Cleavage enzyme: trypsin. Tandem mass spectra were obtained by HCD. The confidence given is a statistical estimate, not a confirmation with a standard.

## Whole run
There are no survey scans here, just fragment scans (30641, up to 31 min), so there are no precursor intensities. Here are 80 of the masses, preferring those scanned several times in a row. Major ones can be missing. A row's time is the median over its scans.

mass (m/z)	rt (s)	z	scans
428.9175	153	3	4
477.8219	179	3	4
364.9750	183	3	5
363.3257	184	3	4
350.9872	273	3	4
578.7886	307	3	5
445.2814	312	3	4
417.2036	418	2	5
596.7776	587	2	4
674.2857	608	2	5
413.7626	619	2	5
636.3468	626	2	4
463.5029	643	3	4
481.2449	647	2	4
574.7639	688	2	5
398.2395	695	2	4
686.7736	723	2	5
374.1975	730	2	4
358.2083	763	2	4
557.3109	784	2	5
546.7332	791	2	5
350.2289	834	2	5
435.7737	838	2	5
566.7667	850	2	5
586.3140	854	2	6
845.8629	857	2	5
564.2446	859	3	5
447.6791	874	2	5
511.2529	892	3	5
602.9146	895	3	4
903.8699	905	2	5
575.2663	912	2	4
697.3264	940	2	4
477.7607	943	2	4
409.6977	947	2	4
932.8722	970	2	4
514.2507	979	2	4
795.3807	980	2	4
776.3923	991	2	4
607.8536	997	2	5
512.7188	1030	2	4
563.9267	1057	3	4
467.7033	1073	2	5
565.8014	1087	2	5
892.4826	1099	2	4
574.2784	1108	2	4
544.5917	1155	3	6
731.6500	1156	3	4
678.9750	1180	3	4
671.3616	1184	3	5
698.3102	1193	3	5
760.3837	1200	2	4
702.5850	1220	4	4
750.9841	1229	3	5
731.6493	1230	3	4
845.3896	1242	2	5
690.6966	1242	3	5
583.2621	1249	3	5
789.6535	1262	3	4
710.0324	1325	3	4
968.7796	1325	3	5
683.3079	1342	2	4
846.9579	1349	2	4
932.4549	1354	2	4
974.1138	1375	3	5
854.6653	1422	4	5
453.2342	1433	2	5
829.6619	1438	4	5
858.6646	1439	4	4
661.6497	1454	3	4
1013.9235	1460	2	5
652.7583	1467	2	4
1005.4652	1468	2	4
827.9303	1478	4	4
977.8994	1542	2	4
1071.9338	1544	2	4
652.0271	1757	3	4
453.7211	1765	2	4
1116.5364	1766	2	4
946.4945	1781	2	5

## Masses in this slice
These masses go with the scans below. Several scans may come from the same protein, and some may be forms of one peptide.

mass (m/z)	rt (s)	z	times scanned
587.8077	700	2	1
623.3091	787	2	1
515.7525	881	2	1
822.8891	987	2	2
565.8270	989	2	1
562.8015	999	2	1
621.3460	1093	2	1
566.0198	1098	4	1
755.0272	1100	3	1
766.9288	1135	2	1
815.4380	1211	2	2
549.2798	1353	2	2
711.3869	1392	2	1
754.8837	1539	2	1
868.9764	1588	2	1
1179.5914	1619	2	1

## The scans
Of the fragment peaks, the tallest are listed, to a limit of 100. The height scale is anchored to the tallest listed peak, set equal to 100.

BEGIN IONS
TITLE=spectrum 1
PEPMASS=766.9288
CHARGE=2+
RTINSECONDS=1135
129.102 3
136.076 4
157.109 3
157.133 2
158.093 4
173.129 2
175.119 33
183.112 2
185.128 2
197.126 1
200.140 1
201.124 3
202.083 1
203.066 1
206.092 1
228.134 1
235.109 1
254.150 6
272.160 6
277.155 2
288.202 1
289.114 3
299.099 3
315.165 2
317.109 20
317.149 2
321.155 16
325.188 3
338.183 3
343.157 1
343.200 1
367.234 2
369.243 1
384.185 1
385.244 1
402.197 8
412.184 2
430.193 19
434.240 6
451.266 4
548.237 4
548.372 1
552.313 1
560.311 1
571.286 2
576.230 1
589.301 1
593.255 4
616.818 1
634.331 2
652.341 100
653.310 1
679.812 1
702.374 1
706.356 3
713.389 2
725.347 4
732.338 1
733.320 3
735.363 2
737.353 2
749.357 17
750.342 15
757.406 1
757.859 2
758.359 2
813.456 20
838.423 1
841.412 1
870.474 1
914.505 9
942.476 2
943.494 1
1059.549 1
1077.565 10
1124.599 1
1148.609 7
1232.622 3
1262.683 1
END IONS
Likeliest peptide: ALSIAYTPGVAQVSR
ID confidence: 0.99
Could also be: none in contention
Marked peaks: 136.076 is imm Y, 157.109 is y1-H2O, 157.133 is a2, 158.093 is y1-NH3, 175.119 is y1, 185.128 is b2, 228.134 is internal GVA, 254.150 is b3-H2O, 272.160 is b3, 315.165 is internal QVS, 325.188 is internal PGVA, 367.234 is b4-H2O, 385.244 is b4, 552.313 is internal PGVAQV, 560.311 is y5, 702.374 is b7-H2O, 813.456 is y8, 914.505 is y9, 1059.549 is y10-H2O, 1077.565 is y10, 1148.609 is y11

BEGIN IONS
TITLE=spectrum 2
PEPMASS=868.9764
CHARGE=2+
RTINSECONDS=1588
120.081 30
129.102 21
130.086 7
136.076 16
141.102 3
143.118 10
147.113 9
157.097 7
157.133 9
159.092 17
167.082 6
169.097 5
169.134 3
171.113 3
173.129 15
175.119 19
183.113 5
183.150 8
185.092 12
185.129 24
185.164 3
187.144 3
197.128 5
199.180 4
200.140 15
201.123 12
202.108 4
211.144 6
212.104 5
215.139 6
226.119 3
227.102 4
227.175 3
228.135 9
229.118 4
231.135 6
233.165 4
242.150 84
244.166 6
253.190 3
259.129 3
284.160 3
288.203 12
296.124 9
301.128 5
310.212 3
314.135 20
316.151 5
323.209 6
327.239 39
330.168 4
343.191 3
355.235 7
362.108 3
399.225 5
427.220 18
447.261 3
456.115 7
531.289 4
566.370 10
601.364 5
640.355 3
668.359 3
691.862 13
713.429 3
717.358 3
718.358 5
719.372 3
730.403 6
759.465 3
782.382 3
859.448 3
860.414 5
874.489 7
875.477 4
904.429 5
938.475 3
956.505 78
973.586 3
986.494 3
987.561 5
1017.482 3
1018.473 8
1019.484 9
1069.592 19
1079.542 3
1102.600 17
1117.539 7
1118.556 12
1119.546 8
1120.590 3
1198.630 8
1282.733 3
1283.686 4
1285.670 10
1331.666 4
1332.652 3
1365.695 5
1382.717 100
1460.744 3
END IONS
Likeliest peptide: LAGLPSELPEELAELR
ID confidence: 0.99
Could also be: none in contention
Marked peaks: 143.118 is internal GL-CO, 157.097 is internal PS-CO, 157.133 is a2, 167.082 is internal PS-H2O, 171.113 is internal GL, 175.119 is y1, 183.150 is internal LP-CO, 185.092 is internal PS, 185.129 is b2, 211.144 is internal LP, 227.102 is internal PE, 242.150 is b3, 288.203 is y2, 296.124 is internal PSE-H2O, 314.135 is internal PSE, 327.239 is a4, 330.168 is internal SEL, 355.235 is b4, 427.220 is internal LPSE, 601.364 is y5, 668.359 is b7, 691.862 is y12++, 730.403 is y6, 859.448 is y7, 956.505 is y8, 1069.592 is y9, 1198.630 is y10, 1285.670 is y11, 1365.695 is y12-NH3, 1382.717 is y12

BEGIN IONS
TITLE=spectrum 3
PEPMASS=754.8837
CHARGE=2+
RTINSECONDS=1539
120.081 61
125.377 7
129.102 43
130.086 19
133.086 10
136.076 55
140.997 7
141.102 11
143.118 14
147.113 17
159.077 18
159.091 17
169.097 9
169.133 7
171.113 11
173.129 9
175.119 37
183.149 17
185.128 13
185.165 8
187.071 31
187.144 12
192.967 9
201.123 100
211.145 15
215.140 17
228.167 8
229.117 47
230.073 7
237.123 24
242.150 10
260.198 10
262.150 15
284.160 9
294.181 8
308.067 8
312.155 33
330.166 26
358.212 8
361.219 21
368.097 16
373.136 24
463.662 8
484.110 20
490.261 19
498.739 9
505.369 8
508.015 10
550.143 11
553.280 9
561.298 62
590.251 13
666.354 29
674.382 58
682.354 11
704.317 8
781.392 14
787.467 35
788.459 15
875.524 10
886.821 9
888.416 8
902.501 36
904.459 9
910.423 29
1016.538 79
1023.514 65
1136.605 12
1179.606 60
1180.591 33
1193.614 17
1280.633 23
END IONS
Likeliest peptide: DLTYNDLLAEVSR
ID confidence: 0.99
Could also be: none in contention
Marked peaks: 136.076 is imm Y, 175.119 is y1, 185.128 is internal LA, 187.144 is internal LT-CO, 201.123 is a2, 215.140 is internal LT, 229.117 is b2, 262.150 is y2, 312.155 is b3-H2O, 330.166 is b3, 361.219 is y3, 490.261 is y4, 561.298 is y5, 590.251 is b5-NH3, 674.382 is y6, 787.467 is y7, 902.501 is y8, 1016.538 is y9, 1179.606 is y10, 1280.633 is y11

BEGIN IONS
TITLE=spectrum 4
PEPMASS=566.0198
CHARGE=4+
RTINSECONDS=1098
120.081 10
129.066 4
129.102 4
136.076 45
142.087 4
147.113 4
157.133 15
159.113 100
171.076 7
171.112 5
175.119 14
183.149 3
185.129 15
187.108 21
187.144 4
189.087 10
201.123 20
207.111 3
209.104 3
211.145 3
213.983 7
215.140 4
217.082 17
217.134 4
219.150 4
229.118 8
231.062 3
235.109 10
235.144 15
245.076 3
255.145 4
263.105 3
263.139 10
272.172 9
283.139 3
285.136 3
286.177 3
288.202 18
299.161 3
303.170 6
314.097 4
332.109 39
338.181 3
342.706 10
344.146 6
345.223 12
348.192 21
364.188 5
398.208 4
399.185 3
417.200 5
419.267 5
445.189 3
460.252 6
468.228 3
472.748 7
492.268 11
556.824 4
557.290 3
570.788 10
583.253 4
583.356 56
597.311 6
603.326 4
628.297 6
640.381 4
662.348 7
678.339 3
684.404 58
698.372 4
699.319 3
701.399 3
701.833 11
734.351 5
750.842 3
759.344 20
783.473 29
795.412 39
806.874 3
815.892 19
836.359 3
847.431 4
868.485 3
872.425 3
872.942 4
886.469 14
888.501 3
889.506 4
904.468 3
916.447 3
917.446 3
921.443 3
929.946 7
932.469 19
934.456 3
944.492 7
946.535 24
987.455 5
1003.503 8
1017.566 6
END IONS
Likeliest peptide: SVTDDILDFDHAHPTHDVAR
ID confidence: 0.99
Could also be: none in contention
Marked peaks: 120.081 is imm F, 159.113 is a2, 175.119 is y1, 187.108 is b2, 299.161 is y5++, 314.097 is internal TDD-H2O, 332.109 is internal TDD, 344.146 is internal DDI, 345.223 is y3, 398.208 is y7++, 460.252 is y4, 468.228 is y12+++, 570.788 is y10++, 597.311 is y5, 628.297 is y11++, 698.372 is y6, 701.833 is y12++, 750.842 is y13-NH3++, 759.344 is y13++, 795.412 is y7, 806.874 is y14-H2O++, 815.892 is y14++, 872.425 is y15++, 921.443 is y16-NH3++, 929.946 is y16++, 932.469 is y8, 987.455 is y17++, 1003.503 is y9

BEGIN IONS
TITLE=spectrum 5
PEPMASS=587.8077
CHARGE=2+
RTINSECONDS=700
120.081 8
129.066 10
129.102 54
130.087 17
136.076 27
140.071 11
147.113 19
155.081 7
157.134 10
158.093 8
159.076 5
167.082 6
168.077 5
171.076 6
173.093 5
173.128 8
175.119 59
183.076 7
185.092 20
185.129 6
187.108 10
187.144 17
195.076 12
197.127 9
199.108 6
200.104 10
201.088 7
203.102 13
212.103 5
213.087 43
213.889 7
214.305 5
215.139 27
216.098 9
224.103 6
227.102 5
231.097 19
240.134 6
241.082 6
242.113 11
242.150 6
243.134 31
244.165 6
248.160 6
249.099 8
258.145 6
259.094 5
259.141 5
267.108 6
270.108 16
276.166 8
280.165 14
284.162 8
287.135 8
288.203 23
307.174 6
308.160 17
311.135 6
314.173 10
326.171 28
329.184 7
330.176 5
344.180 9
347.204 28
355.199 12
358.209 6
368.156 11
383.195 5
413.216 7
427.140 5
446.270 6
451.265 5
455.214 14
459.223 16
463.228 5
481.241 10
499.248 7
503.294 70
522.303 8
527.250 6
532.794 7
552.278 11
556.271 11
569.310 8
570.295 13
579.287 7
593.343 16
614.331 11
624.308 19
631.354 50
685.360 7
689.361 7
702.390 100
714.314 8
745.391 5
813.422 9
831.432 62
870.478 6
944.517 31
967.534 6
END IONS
Likeliest peptide: ETLEAQGVATR
ID confidence: 0.99
Could also be: none in contention
Marked peaks: 155.081 is internal AT-H2O, 158.093 is y1-NH3, 173.093 is internal AT, 175.119 is y1, 183.076 is internal EA-H2O, 187.144 is internal TL-CO, 197.127 is internal TL-H2O, 200.104 is internal AQ, 201.088 is internal EA, 203.102 is a2, 213.087 is b2-H2O, 215.139 is internal TL, 231.097 is b2, 243.134 is internal LE, 259.141 is y2-NH3, 276.166 is y2, 307.174 is y6-H2O++, 314.173 is internal LEA, 326.171 is b3-H2O, 329.184 is internal GVAT, 330.176 is y3-NH3, 344.180 is b3, 347.204 is y3, 446.270 is y4, 455.214 is b4-H2O, 503.294 is y5, 614.331 is y6-NH3, 631.354 is y6, 685.360 is y7-NH3, 702.390 is y7, 813.422 is y8-H2O, 831.432 is y8, 944.517 is y9

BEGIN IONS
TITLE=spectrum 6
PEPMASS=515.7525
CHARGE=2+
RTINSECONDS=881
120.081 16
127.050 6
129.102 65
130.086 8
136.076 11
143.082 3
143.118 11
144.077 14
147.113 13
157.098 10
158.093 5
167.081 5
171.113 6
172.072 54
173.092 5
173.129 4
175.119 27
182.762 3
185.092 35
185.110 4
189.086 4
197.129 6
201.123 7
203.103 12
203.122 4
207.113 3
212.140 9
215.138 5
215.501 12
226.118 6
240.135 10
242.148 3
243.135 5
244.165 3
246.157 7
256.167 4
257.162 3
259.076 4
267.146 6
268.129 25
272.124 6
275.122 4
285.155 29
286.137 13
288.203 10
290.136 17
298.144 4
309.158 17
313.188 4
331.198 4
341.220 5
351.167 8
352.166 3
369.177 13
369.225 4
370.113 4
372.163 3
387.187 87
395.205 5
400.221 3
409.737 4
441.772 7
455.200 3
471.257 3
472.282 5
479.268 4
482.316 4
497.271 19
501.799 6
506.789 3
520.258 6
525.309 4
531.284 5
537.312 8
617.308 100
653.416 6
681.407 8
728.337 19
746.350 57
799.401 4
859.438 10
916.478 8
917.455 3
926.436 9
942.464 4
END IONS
Likeliest peptide: NGIEPC[+58.0055]IAR
ID confidence: 0.60
Could also be: NGLEPC[+58.0055]IAR (0.30)
Marked peaks for the leading candidate: 144.077 is a2, 158.093 is y1-NH3, 172.072 is b2, 175.119 is y1, 246.157 is y2, 257.162 is a3, 267.146 is b3-H2O, 268.129 is b3-NH3, 285.155 is b3, 309.158 is y5++, 520.258 is y4, 617.308 is y5, 728.337 is y6-H2O, 746.350 is y6, 859.438 is y7

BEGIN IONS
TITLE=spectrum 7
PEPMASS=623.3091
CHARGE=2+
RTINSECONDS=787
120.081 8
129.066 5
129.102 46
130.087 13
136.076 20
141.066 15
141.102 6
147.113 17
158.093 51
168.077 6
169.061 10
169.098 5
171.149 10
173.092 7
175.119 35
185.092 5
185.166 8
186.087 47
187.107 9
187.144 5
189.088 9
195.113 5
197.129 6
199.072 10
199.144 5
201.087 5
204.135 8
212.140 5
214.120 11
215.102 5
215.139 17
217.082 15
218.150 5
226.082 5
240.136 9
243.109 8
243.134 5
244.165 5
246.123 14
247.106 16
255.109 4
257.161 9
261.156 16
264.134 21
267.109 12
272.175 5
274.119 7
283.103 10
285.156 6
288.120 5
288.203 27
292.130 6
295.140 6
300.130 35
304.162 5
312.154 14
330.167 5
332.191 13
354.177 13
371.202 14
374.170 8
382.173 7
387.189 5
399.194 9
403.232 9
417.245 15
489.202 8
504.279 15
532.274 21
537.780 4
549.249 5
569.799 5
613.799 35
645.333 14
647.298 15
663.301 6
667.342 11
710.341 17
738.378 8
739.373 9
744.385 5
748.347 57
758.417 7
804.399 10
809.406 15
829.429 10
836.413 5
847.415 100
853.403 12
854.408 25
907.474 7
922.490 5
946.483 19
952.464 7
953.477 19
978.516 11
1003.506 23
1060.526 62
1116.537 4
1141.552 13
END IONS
Likeliest peptide: NAGGVVTDDEIR
ID confidence: 0.99
Could also be: none in contention
Marked peaks: 129.066 is internal AG, 158.093 is a2, 168.077 is b2-H2O, 169.061 is b2-NH3, 171.149 is internal VV-CO, 175.119 is y1, 186.087 is b2, 189.088 is internal TD-CO, 199.072 is internal TD-H2O, 199.144 is internal VV, 214.120 is internal GGV, 215.139 is internal EI-CO, 217.082 is internal TD, 226.082 is b3-NH3, 243.109 is b3, 243.134 is internal EI, 283.103 is b4-NH3, 285.156 is internal AGGV, 288.203 is y2, 300.130 is b4, 371.202 is a5, 382.173 is b5-NH3, 399.194 is b5, 417.245 is y3, 532.274 is y4, 647.298 is y5, 748.347 is y6, 847.415 is y7, 946.483 is y8, 1003.506 is y9, 1060.526 is y10

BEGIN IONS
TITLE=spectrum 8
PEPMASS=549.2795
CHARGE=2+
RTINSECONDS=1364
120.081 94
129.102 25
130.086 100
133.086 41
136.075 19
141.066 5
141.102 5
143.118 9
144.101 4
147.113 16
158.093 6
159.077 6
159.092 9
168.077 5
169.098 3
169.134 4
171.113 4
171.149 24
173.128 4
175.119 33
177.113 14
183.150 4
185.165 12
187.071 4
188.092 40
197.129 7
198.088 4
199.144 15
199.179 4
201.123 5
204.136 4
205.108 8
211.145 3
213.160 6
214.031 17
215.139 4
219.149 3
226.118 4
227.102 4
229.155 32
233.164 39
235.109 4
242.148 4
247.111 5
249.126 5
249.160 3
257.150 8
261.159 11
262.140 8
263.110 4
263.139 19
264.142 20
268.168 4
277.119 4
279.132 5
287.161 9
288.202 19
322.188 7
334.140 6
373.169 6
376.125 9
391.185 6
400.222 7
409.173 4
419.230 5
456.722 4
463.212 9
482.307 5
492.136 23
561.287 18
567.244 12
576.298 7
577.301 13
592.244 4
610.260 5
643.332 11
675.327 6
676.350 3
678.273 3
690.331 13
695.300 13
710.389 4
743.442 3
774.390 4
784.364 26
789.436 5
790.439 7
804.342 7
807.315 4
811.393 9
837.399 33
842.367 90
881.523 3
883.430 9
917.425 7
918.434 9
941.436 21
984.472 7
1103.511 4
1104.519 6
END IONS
Likeliest peptide: LFFEGLEDK
ID confidence: 0.99
Could also be: none in contention
Marked peaks: 120.081 is imm F, 129.102 is y1-H2O, 130.086 is y1-NH3, 147.113 is y1, 233.164 is a2, 261.159 is b2, 262.140 is y2, 334.140 is internal FEG, 373.169 is y3-H2O, 391.185 is y3, 561.287 is y5, 690.331 is y6, 837.399 is y7, 984.472 is y8

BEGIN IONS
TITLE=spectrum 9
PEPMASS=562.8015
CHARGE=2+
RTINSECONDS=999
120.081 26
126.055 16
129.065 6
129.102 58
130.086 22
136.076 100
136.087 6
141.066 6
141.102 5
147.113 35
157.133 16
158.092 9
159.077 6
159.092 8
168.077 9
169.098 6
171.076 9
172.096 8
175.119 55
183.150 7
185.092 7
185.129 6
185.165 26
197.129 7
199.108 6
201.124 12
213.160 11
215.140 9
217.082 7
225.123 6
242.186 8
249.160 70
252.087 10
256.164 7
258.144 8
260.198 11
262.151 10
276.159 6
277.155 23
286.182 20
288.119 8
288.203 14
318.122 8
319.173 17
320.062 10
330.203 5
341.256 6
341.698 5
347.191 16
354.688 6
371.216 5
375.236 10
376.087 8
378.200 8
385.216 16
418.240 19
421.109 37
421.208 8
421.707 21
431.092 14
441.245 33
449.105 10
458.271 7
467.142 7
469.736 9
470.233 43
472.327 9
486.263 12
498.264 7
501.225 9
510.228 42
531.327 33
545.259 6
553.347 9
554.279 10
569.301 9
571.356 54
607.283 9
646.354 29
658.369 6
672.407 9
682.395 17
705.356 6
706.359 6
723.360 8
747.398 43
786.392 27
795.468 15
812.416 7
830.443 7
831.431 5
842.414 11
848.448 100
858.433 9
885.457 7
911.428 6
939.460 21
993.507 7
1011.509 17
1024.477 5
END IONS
Likeliest peptide: LYTTDLVSGR
ID confidence: 0.99
Could also be: none in contention
Marked peaks: 136.076 is imm Y, 158.092 is y1-NH3, 175.119 is y1, 249.160 is a2, 277.155 is b2, 319.173 is y3, 378.200 is b3, 418.240 is y4, 531.327 is y5, 646.354 is y6, 747.398 is y7, 830.443 is y8-H2O, 831.431 is y8-NH3, 848.448 is y8, 993.507 is y9-H2O, 1011.509 is y9

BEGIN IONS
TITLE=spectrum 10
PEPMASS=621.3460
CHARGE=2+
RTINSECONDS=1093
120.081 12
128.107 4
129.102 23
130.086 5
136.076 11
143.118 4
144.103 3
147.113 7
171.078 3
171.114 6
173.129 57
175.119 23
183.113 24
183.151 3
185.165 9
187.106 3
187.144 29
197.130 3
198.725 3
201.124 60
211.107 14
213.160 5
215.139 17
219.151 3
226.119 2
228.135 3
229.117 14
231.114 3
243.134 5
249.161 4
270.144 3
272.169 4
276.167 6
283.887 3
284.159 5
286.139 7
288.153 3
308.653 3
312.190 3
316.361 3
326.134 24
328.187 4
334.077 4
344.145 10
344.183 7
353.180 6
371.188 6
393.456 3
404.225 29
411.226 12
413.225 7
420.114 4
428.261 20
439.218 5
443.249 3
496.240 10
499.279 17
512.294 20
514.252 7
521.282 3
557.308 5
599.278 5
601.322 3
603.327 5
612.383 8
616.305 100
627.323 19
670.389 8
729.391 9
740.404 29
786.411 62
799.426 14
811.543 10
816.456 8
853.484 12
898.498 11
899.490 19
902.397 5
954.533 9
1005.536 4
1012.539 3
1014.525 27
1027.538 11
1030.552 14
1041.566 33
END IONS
Likeliest peptide: SISTLLDVHTR
ID confidence: 0.99
Could also be: none in contention
Marked peaks: 173.129 is a2, 175.119 is y1, 183.113 is b2-H2O, 201.124 is b2, 270.144 is b3-H2O, 276.167 is y2, 288.153 is b3, 328.187 is internal LDV, 371.188 is b4-H2O, 413.225 is y3, 443.249 is internal TLLD, 512.294 is y4, 521.282 is y9++, 627.323 is y5, 740.404 is y6, 853.484 is y7, 954.533 is y8, 1041.566 is y9

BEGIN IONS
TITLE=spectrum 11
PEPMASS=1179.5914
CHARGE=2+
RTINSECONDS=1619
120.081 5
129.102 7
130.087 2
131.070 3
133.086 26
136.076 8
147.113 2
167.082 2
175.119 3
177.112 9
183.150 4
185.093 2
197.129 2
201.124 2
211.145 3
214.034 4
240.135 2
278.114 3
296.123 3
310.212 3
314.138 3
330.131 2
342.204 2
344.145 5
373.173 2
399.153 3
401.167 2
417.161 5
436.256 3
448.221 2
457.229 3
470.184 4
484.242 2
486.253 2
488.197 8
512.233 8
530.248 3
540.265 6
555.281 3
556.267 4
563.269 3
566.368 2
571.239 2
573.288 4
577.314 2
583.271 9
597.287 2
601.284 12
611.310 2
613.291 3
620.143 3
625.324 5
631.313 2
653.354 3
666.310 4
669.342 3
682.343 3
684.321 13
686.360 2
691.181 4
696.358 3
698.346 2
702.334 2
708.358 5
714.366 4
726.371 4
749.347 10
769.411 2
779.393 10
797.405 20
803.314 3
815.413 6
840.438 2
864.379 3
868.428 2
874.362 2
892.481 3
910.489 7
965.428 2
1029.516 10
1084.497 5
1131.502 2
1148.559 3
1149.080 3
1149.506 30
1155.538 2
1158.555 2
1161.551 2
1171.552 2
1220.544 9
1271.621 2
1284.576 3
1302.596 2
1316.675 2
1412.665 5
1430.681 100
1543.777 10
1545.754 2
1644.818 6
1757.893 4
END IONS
Likeliest peptide: ASVDDILTIPLAPSTDWTDAEK
ID confidence: 0.99
Could also be: none in contention
Marked peaks: 129.102 is y1-H2O, 130.087 is y1-NH3, 147.113 is y1, 167.082 is internal PS-H2O, 183.150 is internal IP-CO, 185.093 is internal PS, 211.145 is internal IP, 240.135 is b3-H2O, 330.131 is internal VDD, 342.204 is internal DIL, 344.145 is internal DDI, 373.173 is b4, 401.167 is internal PSTD, 417.161 is internal SVDD, 457.229 is internal DDIL, 470.184 is b5-H2O, 488.197 is b5, 563.269 is y5, 573.288 is a6, 583.271 is b6-H2O, 601.284 is b6, 696.358 is b7-H2O, 714.366 is b7, 749.347 is y6, 797.405 is b8-H2O, 815.413 is b8, 864.379 is y7, 910.489 is b9-H2O, 965.428 is y8, 1131.502 is y10-H2O, 1149.506 is y10, 1220.544 is y11, 1412.665 is y13-H2O, 1430.681 is y13, 1543.777 is y14, 1644.818 is y15, 1757.893 is y16

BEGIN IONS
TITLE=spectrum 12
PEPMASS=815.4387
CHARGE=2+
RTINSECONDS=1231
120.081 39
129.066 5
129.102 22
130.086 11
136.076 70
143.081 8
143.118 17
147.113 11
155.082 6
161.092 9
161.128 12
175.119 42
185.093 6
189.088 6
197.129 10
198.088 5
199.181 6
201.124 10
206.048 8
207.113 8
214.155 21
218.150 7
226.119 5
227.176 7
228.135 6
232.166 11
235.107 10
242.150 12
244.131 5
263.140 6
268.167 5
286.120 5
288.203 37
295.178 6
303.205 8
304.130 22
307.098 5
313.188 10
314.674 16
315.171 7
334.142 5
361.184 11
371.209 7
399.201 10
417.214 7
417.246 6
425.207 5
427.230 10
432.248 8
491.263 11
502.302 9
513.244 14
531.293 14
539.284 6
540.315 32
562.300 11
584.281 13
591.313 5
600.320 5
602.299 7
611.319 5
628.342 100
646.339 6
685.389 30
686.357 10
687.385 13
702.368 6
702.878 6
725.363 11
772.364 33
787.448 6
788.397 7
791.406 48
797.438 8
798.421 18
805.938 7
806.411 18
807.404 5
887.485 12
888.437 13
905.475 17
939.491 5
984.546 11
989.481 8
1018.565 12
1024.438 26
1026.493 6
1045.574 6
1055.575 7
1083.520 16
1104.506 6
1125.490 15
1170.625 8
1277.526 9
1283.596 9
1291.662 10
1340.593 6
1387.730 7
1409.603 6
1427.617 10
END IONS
Likeliest peptide: QIAFNAGLEPGVVADK with an M+1 precursor
ID confidence: 0.85
Could also be: none in contention
Marked peaks: 120.081 is imm F, 129.102 is y1-H2O, 130.086 is y1-NH3, 147.113 is y1, 214.155 is a2, 242.150 is b2, 244.131 is y2-H2O, 295.178 is b3-H2O, 313.188 is b3, 432.248 is y4, 685.389 is y7, 797.438 is b8-H2O, 798.421 is b8-NH3, 805.938 is precursor-H2O++, 984.546 is y10, 1055.575 is y11, 1387.730 is y14

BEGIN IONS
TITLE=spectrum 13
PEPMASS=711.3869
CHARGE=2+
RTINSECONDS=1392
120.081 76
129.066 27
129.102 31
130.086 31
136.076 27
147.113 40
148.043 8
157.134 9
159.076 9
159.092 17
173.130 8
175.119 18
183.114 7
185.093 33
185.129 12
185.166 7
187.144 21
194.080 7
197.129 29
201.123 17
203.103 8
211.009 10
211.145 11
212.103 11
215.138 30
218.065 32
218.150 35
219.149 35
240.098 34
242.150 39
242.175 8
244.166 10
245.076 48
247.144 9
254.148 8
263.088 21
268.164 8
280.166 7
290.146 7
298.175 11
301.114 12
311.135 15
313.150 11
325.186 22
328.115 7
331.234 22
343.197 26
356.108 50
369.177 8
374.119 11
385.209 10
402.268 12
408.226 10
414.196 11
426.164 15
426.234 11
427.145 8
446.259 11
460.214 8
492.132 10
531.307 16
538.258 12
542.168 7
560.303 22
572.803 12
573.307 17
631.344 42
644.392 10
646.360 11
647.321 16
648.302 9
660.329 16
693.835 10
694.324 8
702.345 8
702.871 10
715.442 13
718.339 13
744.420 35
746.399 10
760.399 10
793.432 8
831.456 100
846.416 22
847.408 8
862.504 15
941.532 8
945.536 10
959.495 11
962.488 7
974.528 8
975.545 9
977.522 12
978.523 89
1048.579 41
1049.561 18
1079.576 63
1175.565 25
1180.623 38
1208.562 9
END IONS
Likeliest peptide: GALTTFSLANDLAK
ID confidence: 0.99
Could also be: none in contention
Marked peaks: 120.081 is imm F, 129.066 is b2, 129.102 is y1-H2O, 130.086 is y1-NH3, 147.113 is y1, 157.134 is internal AL-CO, 185.093 is internal TT-H2O, 185.129 is internal AL, 187.144 is internal LT-CO, 197.129 is internal LT-H2O, 201.123 is y2-NH3, 203.103 is internal TT, 215.138 is internal LT, 218.150 is y2, 242.150 is b3, 301.114 is internal AND, 325.186 is b4-H2O, 331.234 is y3, 343.197 is b4, 414.196 is internal LAND, 426.234 is b5-H2O, 446.259 is y4, 560.303 is y5, 573.307 is b6-H2O, 631.344 is y6, 660.329 is b7-H2O, 702.871 is precursor-NH3++, 744.420 is y7, 831.456 is y8, 978.523 is y9, 1079.576 is y10, 1180.623 is y11

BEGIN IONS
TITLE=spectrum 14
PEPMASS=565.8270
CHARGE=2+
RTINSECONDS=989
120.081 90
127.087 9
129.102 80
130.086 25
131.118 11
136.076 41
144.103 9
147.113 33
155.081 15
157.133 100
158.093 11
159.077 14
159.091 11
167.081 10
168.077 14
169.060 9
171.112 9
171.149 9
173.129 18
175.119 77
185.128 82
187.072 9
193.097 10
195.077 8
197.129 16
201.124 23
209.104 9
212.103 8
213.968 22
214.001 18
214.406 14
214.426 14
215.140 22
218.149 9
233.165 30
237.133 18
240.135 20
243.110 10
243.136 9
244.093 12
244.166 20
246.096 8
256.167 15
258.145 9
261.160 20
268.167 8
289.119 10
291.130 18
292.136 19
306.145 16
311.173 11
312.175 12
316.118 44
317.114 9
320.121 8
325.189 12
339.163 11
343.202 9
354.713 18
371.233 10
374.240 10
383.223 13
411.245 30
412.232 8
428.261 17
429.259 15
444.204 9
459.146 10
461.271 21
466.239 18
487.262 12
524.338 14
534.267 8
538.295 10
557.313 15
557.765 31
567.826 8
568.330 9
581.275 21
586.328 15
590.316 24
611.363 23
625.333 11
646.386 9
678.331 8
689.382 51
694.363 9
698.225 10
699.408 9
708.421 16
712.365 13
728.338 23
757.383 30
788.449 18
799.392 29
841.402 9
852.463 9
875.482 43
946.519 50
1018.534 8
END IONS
Likeliest peptide: ALASVVESAGVK
ID confidence: 0.99
Could also be: none in contention
Marked peaks: 129.102 is y1-H2O, 130.086 is y1-NH3, 147.113 is y1, 157.133 is a2, 185.128 is b2, 240.135 is internal ASV-H2O, 256.167 is b3, 258.145 is internal ASV, 325.189 is b4-H2O, 374.240 is y4, 461.271 is y5, 557.313 is precursor-NH3++, 590.316 is y6, 689.382 is y7, 788.449 is y8, 875.482 is y9, 946.519 is y10

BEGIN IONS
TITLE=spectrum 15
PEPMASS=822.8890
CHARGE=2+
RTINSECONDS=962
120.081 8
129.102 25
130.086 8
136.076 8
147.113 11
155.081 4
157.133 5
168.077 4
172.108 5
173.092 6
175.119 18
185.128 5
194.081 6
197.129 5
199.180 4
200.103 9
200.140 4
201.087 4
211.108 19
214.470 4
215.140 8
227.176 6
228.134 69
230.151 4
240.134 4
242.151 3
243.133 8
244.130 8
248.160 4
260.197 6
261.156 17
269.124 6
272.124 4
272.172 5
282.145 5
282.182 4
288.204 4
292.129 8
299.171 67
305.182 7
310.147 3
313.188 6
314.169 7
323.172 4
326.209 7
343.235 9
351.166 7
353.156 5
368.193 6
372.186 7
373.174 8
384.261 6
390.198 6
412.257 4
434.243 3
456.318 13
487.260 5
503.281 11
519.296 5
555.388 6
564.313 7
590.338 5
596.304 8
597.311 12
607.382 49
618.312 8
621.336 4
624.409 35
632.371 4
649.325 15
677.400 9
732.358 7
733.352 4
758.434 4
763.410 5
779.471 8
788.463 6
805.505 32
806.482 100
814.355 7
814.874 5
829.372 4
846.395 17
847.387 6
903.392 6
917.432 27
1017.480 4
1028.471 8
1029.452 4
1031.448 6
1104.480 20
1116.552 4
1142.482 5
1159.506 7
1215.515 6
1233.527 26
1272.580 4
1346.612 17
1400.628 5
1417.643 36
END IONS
Likeliest peptide: TAAELQQDWDTNPR
ID confidence: 0.90
Could also be: none in contention
Marked peaks: 155.081 is b2-H2O, 173.092 is b2, 175.119 is y1, 244.130 is b3, 272.172 is y2, 373.174 is b4, 487.260 is y4, 596.304 is b6-H2O, 814.355 is precursor-NH3++, 903.392 is y7, 1031.448 is y8, 1142.482 is y9-NH3, 1159.506 is y9, 1272.580 is y10

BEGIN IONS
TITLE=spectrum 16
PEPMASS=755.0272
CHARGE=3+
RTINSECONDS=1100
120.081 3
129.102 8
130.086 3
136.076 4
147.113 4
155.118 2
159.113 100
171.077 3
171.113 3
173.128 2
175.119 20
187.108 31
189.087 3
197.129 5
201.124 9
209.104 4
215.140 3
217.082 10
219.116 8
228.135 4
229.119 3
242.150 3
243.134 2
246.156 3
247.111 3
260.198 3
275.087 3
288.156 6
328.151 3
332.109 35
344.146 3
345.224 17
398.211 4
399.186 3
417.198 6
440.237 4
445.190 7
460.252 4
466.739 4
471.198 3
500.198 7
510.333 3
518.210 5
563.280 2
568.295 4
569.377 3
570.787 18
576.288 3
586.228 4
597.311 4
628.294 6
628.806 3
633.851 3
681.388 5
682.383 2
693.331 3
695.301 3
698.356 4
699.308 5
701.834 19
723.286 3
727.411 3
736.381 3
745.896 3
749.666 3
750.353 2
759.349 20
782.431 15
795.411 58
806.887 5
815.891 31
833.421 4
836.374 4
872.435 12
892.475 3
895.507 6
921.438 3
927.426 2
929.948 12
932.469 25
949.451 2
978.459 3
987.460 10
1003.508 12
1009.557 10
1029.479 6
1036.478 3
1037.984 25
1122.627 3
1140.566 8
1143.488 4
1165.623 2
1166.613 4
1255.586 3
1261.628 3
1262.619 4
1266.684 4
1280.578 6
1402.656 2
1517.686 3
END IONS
Likeliest peptide: SVTDDILDFDHAHPTHDVAR with an M+2 precursor
ID confidence: 0.99
Could also be: none in contention
Marked peaks: 120.081 is imm F, 159.113 is a2, 171.113 is internal VA, 173.128 is internal VT-CO, 175.119 is y1, 187.108 is b2, 189.087 is internal TD-CO, 201.124 is internal VT, 209.104 is internal HA, 217.082 is internal TD, 229.119 is internal DI, 246.156 is y2, 288.156 is b3, 332.109 is internal TDD, 344.146 is internal DDI, 345.224 is y3, 398.211 is y7++, 445.190 is internal TDDI, 460.252 is y4, 466.739 is y8++, 471.198 is internal FDHA, 500.198 is b5-H2O, 518.210 is b5, 570.787 is y10++, 597.311 is y5, 698.356 is y6, 701.834 is y12++, 759.349 is y13++, 795.411 is y7, 806.887 is y14-H2O++, 815.891 is y14++, 872.435 is y15++, 921.438 is y16-NH3++, 929.948 is y16++, 932.469 is y8, 978.459 is y17-H2O++, 987.460 is y17++, 1003.508 is y9, 1029.479 is y18-NH3++, 1037.984 is y18++, 1140.566 is y10, 1255.586 is y11, 1402.656 is y12, 1517.686 is y13

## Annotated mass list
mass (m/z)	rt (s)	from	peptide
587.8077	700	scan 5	ETLEAQGVATR
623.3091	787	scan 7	NAGGVVTDDEIR
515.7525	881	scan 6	NGIEPC[+58.0055]IAR (I or L uncertain)
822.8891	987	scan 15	TAAELQQDWDTNPR
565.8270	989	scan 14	ALASVVESAGVK
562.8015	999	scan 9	LYTTDLVSGR
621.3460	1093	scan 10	SISTLLDVHTR
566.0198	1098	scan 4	SVTDDILDFDHAHPTHDVAR
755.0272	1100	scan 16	SVTDDILDFDHAHPTHDVAR with an M+2 precursor
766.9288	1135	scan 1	ALSIAYTPGVAQVSR
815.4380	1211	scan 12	QIAFNAGLEPGVVADK with an M+1 precursor
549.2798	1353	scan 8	LFFEGLEDK
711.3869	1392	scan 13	GALTTFSLANDLAK
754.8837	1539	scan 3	DLTYNDLLAEVSR
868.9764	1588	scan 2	LAGLPSELPEELAELR
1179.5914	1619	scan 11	ASVDDILTIPLAPSTDWTDAEK